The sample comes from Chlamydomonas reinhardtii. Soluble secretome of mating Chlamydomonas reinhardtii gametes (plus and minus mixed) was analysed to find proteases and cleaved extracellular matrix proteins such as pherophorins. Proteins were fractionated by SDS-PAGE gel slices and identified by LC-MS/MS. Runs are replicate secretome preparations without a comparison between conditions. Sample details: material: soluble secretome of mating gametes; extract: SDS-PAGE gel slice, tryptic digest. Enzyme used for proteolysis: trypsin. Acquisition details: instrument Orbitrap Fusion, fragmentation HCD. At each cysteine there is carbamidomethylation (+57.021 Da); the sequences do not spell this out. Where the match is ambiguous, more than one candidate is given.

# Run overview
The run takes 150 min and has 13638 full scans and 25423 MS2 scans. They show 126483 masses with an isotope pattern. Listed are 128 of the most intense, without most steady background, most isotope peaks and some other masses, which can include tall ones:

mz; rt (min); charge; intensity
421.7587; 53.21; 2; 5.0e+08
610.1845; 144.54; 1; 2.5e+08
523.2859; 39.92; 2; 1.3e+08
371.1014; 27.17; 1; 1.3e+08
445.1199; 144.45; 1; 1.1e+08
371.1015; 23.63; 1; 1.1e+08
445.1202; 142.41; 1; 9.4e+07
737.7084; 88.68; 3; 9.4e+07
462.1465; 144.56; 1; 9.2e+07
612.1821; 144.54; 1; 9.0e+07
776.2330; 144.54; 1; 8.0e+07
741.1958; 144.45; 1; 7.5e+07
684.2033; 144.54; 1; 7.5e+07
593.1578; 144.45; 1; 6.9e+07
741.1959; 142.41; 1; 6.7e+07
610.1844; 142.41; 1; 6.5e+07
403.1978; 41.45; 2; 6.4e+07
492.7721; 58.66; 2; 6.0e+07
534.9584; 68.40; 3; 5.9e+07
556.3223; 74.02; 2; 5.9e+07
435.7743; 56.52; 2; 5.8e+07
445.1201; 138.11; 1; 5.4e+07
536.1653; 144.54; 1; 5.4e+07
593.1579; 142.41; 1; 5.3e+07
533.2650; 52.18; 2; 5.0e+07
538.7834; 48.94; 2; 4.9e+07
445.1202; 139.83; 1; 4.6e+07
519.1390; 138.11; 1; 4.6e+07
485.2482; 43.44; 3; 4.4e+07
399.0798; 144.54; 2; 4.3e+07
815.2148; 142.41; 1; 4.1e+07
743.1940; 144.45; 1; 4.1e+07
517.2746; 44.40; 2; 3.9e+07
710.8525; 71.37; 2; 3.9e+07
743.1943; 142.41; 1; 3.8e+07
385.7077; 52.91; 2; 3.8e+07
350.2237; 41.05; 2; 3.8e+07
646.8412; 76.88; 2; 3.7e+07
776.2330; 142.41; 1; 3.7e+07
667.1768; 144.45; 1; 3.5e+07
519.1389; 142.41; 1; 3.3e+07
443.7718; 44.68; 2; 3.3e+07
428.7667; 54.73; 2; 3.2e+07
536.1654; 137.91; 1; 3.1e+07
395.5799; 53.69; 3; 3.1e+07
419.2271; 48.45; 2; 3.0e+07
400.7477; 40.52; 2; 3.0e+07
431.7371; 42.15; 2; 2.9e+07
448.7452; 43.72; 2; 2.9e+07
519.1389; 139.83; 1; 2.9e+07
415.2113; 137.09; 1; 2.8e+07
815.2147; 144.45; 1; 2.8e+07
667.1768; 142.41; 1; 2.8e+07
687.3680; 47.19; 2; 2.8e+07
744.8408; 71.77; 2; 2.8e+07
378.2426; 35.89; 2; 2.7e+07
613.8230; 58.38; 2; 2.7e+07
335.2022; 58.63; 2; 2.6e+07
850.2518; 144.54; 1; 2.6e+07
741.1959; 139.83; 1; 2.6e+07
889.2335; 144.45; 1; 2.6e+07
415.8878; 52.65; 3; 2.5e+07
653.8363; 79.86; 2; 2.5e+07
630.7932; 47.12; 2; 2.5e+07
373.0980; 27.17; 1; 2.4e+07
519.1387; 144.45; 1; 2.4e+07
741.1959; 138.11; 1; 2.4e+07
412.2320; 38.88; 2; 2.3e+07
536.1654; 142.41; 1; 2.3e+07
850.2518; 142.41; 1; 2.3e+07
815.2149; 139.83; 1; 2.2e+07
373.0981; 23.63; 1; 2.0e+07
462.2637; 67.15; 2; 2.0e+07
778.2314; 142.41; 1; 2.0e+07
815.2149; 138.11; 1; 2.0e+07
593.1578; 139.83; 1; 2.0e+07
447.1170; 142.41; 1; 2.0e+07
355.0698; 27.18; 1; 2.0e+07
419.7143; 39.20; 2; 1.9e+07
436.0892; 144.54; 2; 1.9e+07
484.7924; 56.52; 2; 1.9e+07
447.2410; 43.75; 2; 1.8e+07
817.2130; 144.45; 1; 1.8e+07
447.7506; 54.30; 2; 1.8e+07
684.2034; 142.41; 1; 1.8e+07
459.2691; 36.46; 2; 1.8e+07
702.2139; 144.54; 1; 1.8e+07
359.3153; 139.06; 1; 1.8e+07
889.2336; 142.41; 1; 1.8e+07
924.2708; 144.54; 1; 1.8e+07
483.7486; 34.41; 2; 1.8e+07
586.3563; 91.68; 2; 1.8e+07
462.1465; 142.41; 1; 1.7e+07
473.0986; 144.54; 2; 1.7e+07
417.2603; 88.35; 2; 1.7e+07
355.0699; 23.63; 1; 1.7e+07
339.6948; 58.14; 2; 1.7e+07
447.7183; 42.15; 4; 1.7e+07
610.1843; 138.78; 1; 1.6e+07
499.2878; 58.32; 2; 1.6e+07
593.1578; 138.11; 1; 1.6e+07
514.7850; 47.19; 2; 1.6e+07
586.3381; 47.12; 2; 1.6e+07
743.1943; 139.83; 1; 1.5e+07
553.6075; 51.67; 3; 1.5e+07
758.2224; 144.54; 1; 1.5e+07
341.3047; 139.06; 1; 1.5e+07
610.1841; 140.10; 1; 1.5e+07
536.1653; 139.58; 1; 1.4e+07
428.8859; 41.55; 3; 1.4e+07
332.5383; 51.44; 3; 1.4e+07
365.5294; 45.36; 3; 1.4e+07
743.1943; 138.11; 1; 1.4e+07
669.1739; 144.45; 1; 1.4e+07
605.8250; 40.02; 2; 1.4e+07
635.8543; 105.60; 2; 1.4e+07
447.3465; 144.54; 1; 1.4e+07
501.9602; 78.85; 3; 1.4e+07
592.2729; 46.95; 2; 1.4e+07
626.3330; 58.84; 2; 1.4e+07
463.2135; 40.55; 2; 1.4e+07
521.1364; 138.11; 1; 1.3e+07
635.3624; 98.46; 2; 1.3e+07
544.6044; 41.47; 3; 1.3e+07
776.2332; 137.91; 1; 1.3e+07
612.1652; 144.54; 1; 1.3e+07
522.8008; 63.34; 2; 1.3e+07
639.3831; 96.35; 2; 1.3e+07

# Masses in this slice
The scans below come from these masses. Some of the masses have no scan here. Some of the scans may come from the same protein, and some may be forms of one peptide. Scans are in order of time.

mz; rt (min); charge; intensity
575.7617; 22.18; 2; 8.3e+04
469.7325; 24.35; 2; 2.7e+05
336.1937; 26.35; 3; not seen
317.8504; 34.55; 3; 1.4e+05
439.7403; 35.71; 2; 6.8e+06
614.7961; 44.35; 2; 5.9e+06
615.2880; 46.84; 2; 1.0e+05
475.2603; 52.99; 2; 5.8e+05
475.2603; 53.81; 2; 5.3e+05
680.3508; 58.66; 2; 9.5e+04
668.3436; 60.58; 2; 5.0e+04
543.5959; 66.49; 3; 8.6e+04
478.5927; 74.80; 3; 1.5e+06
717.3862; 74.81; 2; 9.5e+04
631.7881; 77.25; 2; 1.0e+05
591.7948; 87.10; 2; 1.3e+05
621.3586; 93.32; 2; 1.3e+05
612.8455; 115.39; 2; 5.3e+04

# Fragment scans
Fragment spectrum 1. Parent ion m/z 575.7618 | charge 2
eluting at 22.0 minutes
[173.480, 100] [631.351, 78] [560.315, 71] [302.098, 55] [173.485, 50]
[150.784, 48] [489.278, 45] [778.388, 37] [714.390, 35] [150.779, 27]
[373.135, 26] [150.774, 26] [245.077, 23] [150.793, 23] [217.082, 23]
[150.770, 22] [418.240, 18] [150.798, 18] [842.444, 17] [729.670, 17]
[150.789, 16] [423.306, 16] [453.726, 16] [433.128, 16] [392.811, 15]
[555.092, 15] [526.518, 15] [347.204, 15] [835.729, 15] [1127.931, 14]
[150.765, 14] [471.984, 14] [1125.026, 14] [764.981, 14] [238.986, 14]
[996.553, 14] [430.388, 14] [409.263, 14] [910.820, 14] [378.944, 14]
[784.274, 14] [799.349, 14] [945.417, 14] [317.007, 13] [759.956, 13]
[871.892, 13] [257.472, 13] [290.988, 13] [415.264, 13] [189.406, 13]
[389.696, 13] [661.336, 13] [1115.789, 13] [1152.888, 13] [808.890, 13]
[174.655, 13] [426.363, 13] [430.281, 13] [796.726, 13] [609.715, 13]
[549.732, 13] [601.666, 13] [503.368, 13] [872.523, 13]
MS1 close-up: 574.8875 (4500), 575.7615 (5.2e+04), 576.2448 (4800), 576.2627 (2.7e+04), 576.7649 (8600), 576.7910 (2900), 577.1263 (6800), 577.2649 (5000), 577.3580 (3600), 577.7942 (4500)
Fragment ions:
mz,ion
347.20,y3+ +TAR
418.24,y4+ +A
489.28,y5+ +A
560.32,y6+ +A
631.35,y7+ +A
778.39,y8+ +M[+15.9949]
389.70,y8++
453.73,y10++ +GA
245.08,b2+ +DE
302.10,b3+ +G
373.14,b4+ +A
714.39,y8-CH4SO+
842.44,y10-CH4SO+
217.08,a2+
Candidate peptides: {"DEGAM[+15.9949]AAAATAR": "99%"}
Protein: Cyclic phosphodiesterase (CHLRE_10g419550v5, A8ICY6)

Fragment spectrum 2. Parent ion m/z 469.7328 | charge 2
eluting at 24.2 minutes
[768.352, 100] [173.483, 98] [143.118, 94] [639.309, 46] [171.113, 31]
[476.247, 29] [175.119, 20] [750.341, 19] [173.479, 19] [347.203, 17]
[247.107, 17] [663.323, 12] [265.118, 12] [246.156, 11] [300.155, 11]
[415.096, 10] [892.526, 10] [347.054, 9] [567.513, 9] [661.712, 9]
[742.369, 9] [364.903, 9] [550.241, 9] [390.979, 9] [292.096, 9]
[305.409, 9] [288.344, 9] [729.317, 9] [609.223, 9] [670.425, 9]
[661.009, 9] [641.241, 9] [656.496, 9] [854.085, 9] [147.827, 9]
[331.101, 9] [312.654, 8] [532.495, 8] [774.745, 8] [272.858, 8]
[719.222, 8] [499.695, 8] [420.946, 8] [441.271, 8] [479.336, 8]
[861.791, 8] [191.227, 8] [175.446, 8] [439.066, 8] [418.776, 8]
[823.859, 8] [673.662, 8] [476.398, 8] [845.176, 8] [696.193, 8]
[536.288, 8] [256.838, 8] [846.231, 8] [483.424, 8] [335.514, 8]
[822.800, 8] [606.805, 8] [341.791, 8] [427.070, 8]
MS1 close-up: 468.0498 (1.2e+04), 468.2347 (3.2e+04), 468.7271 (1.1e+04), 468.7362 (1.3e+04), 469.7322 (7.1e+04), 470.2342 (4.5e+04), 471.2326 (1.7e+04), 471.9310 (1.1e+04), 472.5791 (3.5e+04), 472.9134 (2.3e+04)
Fragment ions:
mz,ion
175.12,y1+ +R
246.16,y2+ +A
347.20,y3+ +T
476.25,y4+ +E
639.31,y5+ +Y
768.35,y6+ +E
171.11,b2+ +AV
300.16,b3+ +E
750.34,y6-H2O+
143.12,a2+
Candidate peptides: {"AVEYETAR": "99%"}
Protein: Cyclic phosphodiesterase (CHLRE_10g419550v5, A8ICY6)

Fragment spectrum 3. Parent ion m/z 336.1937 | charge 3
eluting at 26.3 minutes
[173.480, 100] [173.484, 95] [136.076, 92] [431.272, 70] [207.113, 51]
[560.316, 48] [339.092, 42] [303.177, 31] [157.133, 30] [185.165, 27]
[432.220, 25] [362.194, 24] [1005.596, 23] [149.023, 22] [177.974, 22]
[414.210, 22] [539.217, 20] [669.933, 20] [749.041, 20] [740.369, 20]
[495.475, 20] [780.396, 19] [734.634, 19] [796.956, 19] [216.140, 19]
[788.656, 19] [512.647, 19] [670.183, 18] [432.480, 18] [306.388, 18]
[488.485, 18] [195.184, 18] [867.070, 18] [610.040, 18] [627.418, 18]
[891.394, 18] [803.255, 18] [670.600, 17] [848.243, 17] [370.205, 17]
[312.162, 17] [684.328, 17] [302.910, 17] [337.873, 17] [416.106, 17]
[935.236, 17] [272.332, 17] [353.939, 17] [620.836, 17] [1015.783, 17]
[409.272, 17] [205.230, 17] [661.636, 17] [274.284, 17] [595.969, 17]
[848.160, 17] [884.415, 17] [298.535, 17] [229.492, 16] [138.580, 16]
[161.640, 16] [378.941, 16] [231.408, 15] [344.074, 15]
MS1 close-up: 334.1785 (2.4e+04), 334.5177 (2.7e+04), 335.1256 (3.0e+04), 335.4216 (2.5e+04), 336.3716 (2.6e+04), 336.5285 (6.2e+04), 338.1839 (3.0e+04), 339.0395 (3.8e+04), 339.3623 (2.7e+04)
Fragment ions:
mz,ion
431.27,y4+
216.14,y4++
560.32,y5+ +E
362.19,y6++ +Y
185.17,a2+
136.08,imm(Y)
Candidate peptides: {"VLAYEAGRK": "90%"}
Protein: Uncharacterized protein (CHLRE_06g294950v5, A0A2K3DQI2)

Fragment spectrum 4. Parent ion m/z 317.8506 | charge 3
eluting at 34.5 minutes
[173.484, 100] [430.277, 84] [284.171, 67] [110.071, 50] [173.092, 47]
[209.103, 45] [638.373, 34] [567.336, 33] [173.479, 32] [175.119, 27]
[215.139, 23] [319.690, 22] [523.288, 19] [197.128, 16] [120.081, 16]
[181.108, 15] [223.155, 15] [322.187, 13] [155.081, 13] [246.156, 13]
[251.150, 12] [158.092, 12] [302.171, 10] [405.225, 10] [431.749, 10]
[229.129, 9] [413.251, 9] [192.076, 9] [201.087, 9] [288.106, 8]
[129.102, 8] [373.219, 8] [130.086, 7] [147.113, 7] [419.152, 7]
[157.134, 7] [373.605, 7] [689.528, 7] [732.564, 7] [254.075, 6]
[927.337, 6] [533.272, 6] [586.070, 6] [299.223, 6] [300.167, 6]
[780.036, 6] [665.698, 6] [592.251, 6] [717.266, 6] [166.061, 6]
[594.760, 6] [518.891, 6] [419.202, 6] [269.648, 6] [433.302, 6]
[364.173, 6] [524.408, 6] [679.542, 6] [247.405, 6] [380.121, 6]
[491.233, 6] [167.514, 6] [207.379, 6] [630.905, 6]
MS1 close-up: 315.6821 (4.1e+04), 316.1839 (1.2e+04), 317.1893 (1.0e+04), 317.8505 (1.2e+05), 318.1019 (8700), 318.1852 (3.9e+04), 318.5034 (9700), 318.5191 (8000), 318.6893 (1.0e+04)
Fragment ions:
mz,ion
175.12,y1+ +R
246.16,y2+ +A
430.28,y4+ +LA
567.34,y5+ +H
284.17,y5++
638.37,y6+ +A
319.69,y6++
201.09,b2+ +AE
158.09,y1-NH3+
229.13,y2-NH3+
300.17,y3-NH3+
413.25,y4-NH3+
431.75,y8-H2O++
173.09,a2+
181.11,internal AH-CO
209.10,internal AH
223.16,internal HL-CO
251.15,internal HL
322.19,internal IAH
110.07,imm(H)
Candidate peptides: {"AEIAHLAAR": "99%"}
Protein: Cyclic phosphodiesterase (CHLRE_10g419550v5, A8ICY6)

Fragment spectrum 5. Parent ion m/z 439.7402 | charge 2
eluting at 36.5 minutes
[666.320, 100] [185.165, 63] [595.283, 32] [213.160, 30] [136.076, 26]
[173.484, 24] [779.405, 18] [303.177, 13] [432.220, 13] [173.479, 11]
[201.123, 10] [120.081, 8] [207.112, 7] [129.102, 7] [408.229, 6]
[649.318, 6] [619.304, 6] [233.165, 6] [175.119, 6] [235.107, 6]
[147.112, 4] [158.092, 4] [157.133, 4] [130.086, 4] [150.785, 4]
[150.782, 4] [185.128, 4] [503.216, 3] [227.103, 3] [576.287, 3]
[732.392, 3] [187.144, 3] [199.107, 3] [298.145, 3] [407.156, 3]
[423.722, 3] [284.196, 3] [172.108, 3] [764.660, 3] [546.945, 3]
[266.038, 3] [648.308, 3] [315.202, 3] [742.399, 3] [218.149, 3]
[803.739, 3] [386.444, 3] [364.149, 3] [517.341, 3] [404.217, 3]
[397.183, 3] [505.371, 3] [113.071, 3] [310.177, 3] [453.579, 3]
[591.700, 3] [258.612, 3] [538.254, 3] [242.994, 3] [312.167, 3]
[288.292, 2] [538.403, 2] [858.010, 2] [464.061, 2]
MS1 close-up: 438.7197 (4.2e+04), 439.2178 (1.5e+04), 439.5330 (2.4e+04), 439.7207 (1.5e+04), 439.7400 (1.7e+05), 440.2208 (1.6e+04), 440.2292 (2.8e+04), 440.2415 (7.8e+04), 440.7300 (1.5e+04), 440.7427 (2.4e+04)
Compared with scan 3, the neutral mass is about 128.09 Da lighter. Shifted by that mass, divided by the ion's charge: that scan's y4+ to 303.18 (y3+ here), y5+ to 432.22 (y4+ here), y6++ to 298.15 (y5++ here).
Fragment ions:
mz,ion
175.12,y1+ +R
303.18,y3+ +AG
432.22,y4+ +E
595.28,y5+ +Y
298.15,y5++
666.32,y6+ +A
779.41,y7+ +L
213.16,b2+ +VL
284.20,b3+ +A
158.09,y1-NH3+
648.31,y6-H2O+
185.17,a2+
157.13,internal LA-CO
185.13,internal LA
207.11,internal AY-CO
235.11,internal AY
364.15,internal AYE
136.08,imm(Y)
Candidate peptides: {"VLAYEAGR": "99%"}
Protein: Uncharacterized protein (CHLRE_06g294950v5, A0A2K3DQI2)

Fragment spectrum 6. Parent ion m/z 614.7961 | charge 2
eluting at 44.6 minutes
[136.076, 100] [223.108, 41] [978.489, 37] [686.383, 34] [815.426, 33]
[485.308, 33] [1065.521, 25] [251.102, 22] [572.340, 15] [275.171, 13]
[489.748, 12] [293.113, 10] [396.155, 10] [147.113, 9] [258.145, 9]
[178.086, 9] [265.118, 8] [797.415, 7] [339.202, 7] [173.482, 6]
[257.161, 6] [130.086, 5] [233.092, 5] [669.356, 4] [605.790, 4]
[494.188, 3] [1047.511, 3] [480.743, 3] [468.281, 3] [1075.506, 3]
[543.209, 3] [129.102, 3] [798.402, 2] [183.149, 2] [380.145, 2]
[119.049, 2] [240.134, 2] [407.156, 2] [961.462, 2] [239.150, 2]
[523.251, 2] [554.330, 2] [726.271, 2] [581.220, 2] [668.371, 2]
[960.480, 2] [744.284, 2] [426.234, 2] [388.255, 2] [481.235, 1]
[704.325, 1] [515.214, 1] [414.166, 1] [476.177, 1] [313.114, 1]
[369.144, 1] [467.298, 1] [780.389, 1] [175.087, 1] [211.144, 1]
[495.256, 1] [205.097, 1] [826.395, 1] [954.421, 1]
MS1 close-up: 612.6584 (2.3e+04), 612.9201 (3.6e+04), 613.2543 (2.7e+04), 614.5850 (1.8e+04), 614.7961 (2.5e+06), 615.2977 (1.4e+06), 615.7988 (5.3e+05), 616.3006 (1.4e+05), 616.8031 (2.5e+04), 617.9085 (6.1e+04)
Fragment ions:
mz,ion
147.11,y1+ +K
275.17,y2+ +Q
388.26,y3+ +I
485.31,y4+ +P
572.34,y5+ +S
686.38,y6+ +N
815.43,y7+ +E
978.49,y8+ +Y
489.75,y8++
1065.52,y9+ +S
251.10,b2+ +YS
414.17,b3+ +Y
543.21,b4+ +E
744.28,b6+ +NS
954.42,b8+ +PI
129.10,y1-H2O+
130.09,y1-NH3+
257.16,y2-H2O+
258.15,y2-NH3+
467.30,y4-H2O+
468.28,y4-NH3+
554.33,y5-H2O+
668.37,y6-H2O+
669.36,y6-NH3+
797.42,y7-H2O+
798.40,y7-NH3+
960.48,y8-H2O+
961.46,y8-NH3+
480.74,y8-H2O++
481.24,y8-NH3++
1047.51,y9-H2O+
233.09,b2-H2O+
396.16,b3-H2O+
726.27,b6-H2O+
223.11,a2+
515.21,a4+
605.79,precursor-H2O++
183.15,internal PI-CO
211.14,internal PI
265.12,internal YE-CO
293.11,internal YE
339.20,internal PIQ
380.15,internal SYE
407.16,internal YEN
426.23,internal SPIQ
494.19,internal SYEN
136.08,imm(Y)
Candidate peptides: {"YSYENSPIQK": "99%"}
Protein: Uncharacterized protein (CHLRE_06g294950v5, A0A2K3DQI2)

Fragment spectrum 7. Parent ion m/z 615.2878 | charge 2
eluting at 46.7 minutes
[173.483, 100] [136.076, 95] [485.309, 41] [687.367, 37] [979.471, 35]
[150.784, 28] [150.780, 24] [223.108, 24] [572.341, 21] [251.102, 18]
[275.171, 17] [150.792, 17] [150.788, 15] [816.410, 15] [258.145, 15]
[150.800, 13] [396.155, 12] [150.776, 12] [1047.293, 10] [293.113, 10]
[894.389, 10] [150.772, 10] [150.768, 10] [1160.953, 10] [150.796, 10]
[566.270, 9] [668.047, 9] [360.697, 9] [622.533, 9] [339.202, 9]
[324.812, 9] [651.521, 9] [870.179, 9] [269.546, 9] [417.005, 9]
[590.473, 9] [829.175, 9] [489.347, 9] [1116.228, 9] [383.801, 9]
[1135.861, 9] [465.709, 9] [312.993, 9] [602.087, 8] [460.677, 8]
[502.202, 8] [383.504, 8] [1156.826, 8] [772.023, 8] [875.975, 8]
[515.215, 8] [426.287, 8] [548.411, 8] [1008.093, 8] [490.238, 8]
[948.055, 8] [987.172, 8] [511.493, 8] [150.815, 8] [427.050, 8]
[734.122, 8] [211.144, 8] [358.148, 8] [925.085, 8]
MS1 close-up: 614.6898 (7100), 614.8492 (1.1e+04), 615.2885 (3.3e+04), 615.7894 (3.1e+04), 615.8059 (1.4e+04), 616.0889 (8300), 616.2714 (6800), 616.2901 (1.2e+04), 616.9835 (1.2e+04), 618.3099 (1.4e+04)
Compared with scan 6, the neutral mass is about 0.98 Da heavier. The peaks in common include scan 6's b2+, y2+, y4+ and y5+. Shifted by that mass, divided by the ion's charge: that scan's y6+ to 687.37, y7+ to 816.41, y8+ to 979.47, y8++ to 490.24.
Fragment ions:
mz,ion
275.17,y2+ +QK
485.31,y4+ +PI
572.34,y5+ +S
687.37,y6+ +N[+0.9840]
816.41,y7+ +E
979.47,y8+ +Y
490.24,y8++
251.10,b2+ +YS
258.15,y2-NH3+
396.16,b3-H2O+
223.11,a2+
339.20,internal PIQ
136.08,imm(Y)
Candidate peptides: {"YSYEN[+0.9840]SPIQK": "99%"}
Protein: Uncharacterized protein (CHLRE_06g294950v5, A0A2K3DQI2)

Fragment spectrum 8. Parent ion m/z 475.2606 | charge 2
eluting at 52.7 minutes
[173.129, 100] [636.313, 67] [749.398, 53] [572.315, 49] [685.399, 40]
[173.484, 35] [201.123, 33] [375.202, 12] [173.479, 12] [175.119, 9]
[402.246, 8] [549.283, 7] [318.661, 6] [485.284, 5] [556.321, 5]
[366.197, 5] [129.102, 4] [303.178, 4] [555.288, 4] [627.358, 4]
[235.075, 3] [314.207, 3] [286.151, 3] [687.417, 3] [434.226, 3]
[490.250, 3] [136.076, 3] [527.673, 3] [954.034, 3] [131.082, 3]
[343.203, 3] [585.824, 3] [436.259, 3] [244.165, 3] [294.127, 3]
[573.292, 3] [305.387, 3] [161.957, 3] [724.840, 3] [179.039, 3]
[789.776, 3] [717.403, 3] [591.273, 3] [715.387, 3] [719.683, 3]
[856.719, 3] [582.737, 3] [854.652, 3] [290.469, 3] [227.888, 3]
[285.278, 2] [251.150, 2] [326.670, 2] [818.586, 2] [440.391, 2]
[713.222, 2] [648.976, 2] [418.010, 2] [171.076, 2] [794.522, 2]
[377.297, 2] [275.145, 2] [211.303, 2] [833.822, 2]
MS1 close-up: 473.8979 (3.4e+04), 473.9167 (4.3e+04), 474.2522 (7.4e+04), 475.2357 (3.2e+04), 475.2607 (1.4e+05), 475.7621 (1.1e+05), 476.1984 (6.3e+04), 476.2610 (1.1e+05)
Fragment ions:
mz,ion
175.12,y1+ +R
303.18,y2+ +Q
402.25,y3+ +V
549.28,y4+ +M[+15.9949]
275.15,y4++
636.31,y5+ +S
318.66,y5++
749.40,y6+ +I
375.20,y6++
201.12,b2+ +SL
314.21,b3+ +I
286.15,y2-NH3+
485.28,y4-CH4SO+
572.32,y5-CH4SO+
685.40,y6-CH4SO+
343.20,y6-CH4SO++
366.20,y6-H2O++
173.13,a2+
235.08,internal SM[+15.9949]
Candidate peptides: {"SLISM[+15.9949]VQR": "99%"}
Protein: Uncharacterized protein (CHLRE_06g294950v5, A0A2K3DQI2)

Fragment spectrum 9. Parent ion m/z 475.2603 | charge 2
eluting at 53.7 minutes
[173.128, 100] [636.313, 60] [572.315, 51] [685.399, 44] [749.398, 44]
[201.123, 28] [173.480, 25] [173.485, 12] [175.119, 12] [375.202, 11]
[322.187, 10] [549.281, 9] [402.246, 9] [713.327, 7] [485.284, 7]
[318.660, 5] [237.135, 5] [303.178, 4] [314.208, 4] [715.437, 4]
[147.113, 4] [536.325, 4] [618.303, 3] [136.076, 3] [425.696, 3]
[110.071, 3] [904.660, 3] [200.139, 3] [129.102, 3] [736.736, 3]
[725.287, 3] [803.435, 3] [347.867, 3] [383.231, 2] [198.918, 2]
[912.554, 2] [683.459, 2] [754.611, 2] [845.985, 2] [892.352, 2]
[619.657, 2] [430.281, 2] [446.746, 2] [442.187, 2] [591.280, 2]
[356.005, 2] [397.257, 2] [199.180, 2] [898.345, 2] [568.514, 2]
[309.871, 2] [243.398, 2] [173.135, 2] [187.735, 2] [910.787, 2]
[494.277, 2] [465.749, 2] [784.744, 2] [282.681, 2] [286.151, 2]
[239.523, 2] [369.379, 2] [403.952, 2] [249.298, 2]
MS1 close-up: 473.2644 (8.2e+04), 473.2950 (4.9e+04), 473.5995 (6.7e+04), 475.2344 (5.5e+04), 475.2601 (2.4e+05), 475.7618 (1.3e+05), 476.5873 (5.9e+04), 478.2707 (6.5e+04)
Same precursor as scan 8. Recurring here: that scan's y1+, y2+, y3+, y4+, y5+, y5++, y6+ and y6++.
Fragment ions:
mz,ion
175.12,y1+ +R
303.18,y2+ +Q
402.25,y3+ +V
549.28,y4+ +M[+15.9949]
636.31,y5+ +S
318.66,y5++
749.40,y6+ +I
375.20,y6++
201.12,b2+ +SL
314.21,b3+ +I
286.15,y2-NH3+
485.28,y4-CH4SO+
572.32,y5-CH4SO+
618.30,y5-H2O+
685.40,y6-CH4SO+
383.23,b4-H2O+
173.13,a2+
Candidate peptides: {"SLISM[+15.9949]VQR": "99%"}
Protein: Uncharacterized protein (CHLRE_06g294950v5, A0A2K3DQI2)

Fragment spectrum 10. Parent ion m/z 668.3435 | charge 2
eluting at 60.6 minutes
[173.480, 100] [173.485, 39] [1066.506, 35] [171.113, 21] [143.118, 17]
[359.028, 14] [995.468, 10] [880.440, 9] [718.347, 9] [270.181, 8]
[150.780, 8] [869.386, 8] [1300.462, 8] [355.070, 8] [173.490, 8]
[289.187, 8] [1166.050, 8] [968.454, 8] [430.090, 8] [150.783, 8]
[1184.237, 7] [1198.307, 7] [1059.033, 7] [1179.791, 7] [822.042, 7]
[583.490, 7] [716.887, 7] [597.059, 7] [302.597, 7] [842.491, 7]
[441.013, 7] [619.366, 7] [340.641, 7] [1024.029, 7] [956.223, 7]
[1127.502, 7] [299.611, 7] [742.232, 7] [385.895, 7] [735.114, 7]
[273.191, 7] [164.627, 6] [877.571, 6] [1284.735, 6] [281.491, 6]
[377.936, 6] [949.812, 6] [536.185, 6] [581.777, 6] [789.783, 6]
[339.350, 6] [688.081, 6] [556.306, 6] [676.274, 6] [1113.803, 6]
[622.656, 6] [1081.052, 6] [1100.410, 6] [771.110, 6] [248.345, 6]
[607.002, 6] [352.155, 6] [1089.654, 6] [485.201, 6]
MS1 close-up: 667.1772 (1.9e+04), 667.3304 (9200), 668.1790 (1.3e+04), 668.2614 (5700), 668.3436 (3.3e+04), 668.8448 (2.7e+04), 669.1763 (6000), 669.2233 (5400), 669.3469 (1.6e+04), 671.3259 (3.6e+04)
Fragment ions:
mz,ion
289.19,y3+ +AAK
880.44,y8+
995.47,y9+ +D
1066.51,y10+ +A
171.11,b2+ +VA
270.18,b3+ +V
143.12,a2+
Candidate peptides: {"VAVADEDYALAAK": "90%"}
Protein: Uncharacterized protein (CHLRE_10g434800v5, A8IAT1)

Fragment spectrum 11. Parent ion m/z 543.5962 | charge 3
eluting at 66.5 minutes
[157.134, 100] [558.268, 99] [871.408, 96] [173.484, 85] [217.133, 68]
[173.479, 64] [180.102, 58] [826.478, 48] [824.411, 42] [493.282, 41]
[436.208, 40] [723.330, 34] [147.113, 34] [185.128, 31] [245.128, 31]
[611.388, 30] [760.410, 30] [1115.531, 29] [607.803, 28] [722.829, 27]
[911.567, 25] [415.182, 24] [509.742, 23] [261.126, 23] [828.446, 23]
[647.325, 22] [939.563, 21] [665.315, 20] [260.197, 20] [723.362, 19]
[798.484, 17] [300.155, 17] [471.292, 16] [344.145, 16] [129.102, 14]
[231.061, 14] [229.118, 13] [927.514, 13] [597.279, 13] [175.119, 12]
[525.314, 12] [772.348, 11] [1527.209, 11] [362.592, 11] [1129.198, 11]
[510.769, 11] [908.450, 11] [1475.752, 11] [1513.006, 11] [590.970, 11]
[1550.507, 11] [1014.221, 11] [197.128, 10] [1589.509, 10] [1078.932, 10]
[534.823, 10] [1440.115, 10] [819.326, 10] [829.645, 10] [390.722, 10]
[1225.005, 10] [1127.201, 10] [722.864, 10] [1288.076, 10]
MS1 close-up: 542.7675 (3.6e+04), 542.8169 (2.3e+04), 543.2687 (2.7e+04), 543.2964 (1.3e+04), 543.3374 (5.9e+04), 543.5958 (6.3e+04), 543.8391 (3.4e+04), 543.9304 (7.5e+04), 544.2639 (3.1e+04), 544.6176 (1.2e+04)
Fragment ions:
mz,ion
147.11,y1+ +K
871.41,y7+
436.21,y7++
509.74,y8++ +F
1115.53,y9+ +P
558.27,y9++
607.80,y10++ +V
665.32,y11++ +D
722.83,y12++ +D
185.13,b2+ +AL
300.16,b3+ +D
415.18,b4+ +D
129.10,y1-H2O+
157.13,a2+
344.15,internal LDD
723.33,y12++ iso1
Candidate peptides: {"ALDDVPFPTHTQCK": "99%"}
Protein: Pherophorin domain-containing protein (CHLRE_06g299150v5, A0A2K3DQU3)

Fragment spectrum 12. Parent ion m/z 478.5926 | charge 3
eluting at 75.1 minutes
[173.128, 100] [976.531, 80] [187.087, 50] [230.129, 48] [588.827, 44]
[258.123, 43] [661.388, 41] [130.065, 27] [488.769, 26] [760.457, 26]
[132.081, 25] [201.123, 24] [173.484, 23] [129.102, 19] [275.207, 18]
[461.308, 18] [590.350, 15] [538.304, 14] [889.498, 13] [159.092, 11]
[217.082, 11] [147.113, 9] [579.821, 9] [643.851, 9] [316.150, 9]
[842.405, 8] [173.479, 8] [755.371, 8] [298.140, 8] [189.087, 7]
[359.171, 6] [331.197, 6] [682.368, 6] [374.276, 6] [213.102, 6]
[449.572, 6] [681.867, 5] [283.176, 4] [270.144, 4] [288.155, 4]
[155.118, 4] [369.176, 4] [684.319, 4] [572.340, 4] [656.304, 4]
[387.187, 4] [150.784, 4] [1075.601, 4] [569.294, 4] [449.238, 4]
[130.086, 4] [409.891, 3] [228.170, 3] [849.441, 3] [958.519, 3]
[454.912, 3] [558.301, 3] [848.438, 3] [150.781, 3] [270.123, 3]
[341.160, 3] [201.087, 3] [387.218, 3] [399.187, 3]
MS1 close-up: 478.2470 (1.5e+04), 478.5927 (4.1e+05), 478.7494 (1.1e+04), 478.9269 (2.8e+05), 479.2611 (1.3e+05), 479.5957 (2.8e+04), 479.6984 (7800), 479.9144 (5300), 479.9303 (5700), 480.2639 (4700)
Fragment ions:
mz,ion
147.11,y1+ +K
275.21,y2+ +K
374.28,y3+ +V
461.31,y4+ +S
590.35,y5+ +E
661.39,y6+ +A
331.20,y6++
760.46,y7+ +V
889.50,y8+ +E
976.53,y9+ +S
488.77,y9++
1075.60,y10+ +V
538.30,y10++
588.83,y11++ +T
681.87,y12++ +W
454.91,y12+++
258.12,b2+ +AW
359.17,b3+ +T
129.10,y1-H2O+
130.09,y1-NH3+
572.34,y5-H2O+
958.52,y9-H2O+
579.82,y11-H2O++
341.16,b3-H2O+
656.30,b6-H2O+
755.37,b7-H2O+
230.13,a2+
173.13,internal TV-CO
189.09,internal SE-CO
201.09,internal AE
201.12,internal TV
217.08,internal SE
228.17,internal VK
270.14,internal TVS-H2O
288.16,internal TVS
298.14,internal VSE-H2O
316.15,internal VSE
387.19,internal SEVA
159.09,imm(W)
682.37,y12++ iso1
Candidate peptides: {"AWTVSEVAESVKK": "99%"}
Protein: Uncharacterized protein (CHLRE_06g294950v5, A0A2K3DQI2)

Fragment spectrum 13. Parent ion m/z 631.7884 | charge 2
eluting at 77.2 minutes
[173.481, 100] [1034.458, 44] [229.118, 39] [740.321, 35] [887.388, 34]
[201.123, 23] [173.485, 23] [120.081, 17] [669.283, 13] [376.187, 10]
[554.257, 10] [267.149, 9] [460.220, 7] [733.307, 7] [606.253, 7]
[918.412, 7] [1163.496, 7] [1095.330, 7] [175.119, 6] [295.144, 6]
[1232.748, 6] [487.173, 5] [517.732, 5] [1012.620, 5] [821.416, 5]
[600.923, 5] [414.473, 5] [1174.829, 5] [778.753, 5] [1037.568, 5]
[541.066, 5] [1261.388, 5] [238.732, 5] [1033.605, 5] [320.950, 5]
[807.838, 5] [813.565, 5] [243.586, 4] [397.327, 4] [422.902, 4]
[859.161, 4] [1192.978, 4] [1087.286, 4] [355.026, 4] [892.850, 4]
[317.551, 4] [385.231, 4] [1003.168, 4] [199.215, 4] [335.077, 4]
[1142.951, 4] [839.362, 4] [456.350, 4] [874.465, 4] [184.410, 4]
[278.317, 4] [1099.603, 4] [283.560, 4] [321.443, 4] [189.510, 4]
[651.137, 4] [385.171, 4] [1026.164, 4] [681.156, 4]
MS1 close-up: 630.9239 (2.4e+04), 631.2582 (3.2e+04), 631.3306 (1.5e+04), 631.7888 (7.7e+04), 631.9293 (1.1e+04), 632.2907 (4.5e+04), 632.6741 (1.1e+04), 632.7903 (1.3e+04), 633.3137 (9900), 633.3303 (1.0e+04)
Fragment ions:
mz,ion
175.12,y1+ +R
554.26,y4+ +ESY
669.28,y5+ +D
740.32,y6+ +A
887.39,y7+ +F
1034.46,y8+ +F
517.73,y8++
1163.50,y9+ +E
229.12,b2+ +VE
376.19,b3+ +F
201.12,a2+
120.08,imm(F)
Candidate peptides: {"VEFFADESYR": "99%"}
Protein: Pherophorin domain-containing protein (CHLRE_06g299150v5, A0A2K3DQU3)

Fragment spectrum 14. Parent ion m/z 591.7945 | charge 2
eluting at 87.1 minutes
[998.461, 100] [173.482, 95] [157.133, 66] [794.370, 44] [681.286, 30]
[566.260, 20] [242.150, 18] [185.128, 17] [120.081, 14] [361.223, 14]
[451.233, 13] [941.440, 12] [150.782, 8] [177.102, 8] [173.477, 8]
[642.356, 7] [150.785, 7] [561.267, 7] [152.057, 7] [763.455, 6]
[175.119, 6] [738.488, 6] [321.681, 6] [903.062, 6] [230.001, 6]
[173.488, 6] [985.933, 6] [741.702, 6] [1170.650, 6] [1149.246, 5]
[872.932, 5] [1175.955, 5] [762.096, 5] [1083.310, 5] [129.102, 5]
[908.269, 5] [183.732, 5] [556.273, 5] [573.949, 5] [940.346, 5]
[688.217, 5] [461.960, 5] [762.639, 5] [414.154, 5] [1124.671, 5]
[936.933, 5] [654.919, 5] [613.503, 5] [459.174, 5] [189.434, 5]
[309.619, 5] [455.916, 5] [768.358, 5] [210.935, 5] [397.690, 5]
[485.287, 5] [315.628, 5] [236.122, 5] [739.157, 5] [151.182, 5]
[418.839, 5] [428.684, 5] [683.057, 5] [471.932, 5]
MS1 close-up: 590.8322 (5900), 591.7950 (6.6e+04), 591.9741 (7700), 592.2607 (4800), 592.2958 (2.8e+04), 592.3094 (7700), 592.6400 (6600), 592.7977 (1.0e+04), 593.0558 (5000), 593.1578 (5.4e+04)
Fragment ions:
mz,ion
175.12,y1+ +R
451.23,y3+ +M[+31.9898]I
566.26,y4+ +D
681.29,y5+ +D
794.37,y6+ +I
397.69,y6++
941.44,y7+ +F
998.46,y8+ +G
556.27,y9++ +I
185.13,b2+ +AI
242.15,b3+ +G
157.13,a2+
120.08,imm(F)
Candidate peptides: {"AIGFIDDM[+31.9898]IR": "85%", "other": "15%"}
Protein: Uncharacterized protein (CHLRE_06g294950v5, A0A2K3DQI2)

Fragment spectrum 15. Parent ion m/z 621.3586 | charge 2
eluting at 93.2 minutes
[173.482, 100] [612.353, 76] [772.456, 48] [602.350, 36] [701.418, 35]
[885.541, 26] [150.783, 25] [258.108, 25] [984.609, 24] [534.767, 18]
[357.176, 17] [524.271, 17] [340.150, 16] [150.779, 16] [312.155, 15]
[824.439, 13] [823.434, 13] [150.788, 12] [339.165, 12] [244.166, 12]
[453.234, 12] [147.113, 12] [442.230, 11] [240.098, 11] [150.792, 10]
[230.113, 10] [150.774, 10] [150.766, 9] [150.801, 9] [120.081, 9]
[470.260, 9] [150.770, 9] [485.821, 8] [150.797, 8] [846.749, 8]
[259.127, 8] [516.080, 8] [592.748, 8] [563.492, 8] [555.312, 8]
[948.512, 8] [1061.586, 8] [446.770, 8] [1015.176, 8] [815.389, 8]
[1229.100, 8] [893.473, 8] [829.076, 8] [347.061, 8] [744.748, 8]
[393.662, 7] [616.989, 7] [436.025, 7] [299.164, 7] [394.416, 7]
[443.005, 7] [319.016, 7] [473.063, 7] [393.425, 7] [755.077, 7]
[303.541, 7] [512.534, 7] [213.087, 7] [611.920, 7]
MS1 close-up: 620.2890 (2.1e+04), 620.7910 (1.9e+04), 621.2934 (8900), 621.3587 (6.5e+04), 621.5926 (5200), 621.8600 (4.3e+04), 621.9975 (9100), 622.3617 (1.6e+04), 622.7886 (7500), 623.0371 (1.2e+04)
Fragment ions:
mz,ion
147.11,y1+ +K
602.35,y6+
701.42,y7+ +V
772.46,y8+ +A
885.54,y9+ +L
984.61,y10+ +V
258.11,b2+ +QE
357.18,b3+ +V
470.26,b4+ +L
240.10,b2-H2O+
339.17,b3-H2O+
340.15,b3-NH3+
453.23,b4-NH3+
524.27,b5-NH3+
893.47,b9-H2O+
230.11,a2+
612.35,precursor-H2O++
Candidate peptides: {"QEVLAVAAELAK": "99%"}
Protein: Cyclic phosphodiesterase (CHLRE_10g419550v5, A8ICY6)

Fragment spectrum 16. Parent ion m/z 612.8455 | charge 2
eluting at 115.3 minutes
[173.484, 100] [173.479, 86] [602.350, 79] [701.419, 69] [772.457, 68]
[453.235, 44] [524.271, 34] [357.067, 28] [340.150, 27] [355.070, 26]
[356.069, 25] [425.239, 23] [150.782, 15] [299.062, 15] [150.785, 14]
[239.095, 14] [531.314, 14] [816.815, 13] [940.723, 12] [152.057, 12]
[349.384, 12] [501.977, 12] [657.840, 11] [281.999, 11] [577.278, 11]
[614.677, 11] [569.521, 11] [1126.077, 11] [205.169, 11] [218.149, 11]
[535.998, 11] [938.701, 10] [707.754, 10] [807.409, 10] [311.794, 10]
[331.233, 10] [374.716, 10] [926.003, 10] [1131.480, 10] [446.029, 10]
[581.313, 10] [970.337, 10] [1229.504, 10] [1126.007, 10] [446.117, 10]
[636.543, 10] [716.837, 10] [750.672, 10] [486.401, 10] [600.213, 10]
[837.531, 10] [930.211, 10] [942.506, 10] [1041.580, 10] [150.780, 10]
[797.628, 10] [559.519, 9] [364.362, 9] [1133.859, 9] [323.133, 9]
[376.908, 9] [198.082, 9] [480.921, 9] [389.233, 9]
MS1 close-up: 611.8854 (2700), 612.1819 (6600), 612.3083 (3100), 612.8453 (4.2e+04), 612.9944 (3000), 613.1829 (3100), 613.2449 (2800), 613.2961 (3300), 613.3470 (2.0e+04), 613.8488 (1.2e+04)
Compared with scan 15, the neutral mass is about 17.03 Da lighter. Recurring here: scan 15's y6+, y7+ and y8+. Moved by the same mass: that scan's b3+ to 340.15, b4+ to 453.24.
Fragment ions:
mz,ion
218.15,y2+ +AK
331.23,y3+ +L
531.31,y5+ +AE
602.35,y6+ +A
701.42,y7+ +V
772.46,y8+ +A
340.15,b3+ +[-17.0265]-QEV
453.24,b4+ +L
524.27,b5+ +A
425.24,a4+
Candidate peptides: {"[-17.0265]-QEVLAVAAELAK": "99%"}
Protein: Cyclic phosphodiesterase (CHLRE_10g419550v5, A8ICY6)

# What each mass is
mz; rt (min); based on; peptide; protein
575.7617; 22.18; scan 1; DEGAM[+15.9949]AAAATAR; Cyclic phosphodiesterase (A8ICY6)
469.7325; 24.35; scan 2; AVEYETAR; Cyclic phosphodiesterase (A8ICY6)
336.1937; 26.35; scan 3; VLAYEAGRK; Uncharacterized protein (A0A2K3DQI2)
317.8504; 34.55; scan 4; AEIAHLAAR; Cyclic phosphodiesterase (A8ICY6)
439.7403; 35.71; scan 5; VLAYEAGR; Uncharacterized protein (A0A2K3DQI2)
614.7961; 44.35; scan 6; YSYENSPIQK; Uncharacterized protein (A0A2K3DQI2)
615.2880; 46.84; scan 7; YSYEN[+0.9840]SPIQK; Uncharacterized protein (A0A2K3DQI2)
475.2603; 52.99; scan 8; SLISM[+15.9949]VQR; Uncharacterized protein (A0A2K3DQI2)
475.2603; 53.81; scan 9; SLISM[+15.9949]VQR; Uncharacterized protein (A0A2K3DQI2)
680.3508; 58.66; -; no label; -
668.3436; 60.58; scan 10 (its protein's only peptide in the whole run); VAVADEDYALAAK; Uncharacterized protein (A8IAT1) (rests on one peptide)
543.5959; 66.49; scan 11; ALDDVPFPTHTQCK; Pherophorin domain-containing protein (A0A2K3DQU3)
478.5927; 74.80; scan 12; AWTVSEVAESVKK; Uncharacterized protein (A0A2K3DQI2)
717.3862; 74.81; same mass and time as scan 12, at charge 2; AWTVSEVAESVKK; Uncharacterized protein (A0A2K3DQI2)
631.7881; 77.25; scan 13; VEFFADESYR; Pherophorin domain-containing protein (A0A2K3DQU3)
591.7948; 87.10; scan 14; AIGFIDDM[+31.9898]IR; Uncharacterized protein (A0A2K3DQI2)
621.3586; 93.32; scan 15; QEVLAVAAELAK; Cyclic phosphodiesterase (A8ICY6)
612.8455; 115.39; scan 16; [-17.0265]-QEVLAVAAELAK; Cyclic phosphodiesterase (A8ICY6)

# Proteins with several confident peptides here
- Scans 1, 2, 4, 15 and 16: 4 peptides of Cyclic phosphodiesterase (CHLRE_10g419550v5, A8ICY6). These scans cover residues 120-128, 151-162, 191-202 and 231-238 of its 285 residues.
- Scans 3, 5, 6, 7, 8, 9, 12 and 14: 6 peptides of Uncharacterized protein (CHLRE_06g294950v5, A0A2K3DQI2). These scans cover residues 177-189, 229-236, 279-287 and 307-326 of its 374 residues.
- Scans 11 and 13: 2 peptides of Pherophorin domain-containing protein (CHLRE_06g299150v5, A0A2K3DQU3). These scans cover residues 404-417 and 473-482 of its 572 residues.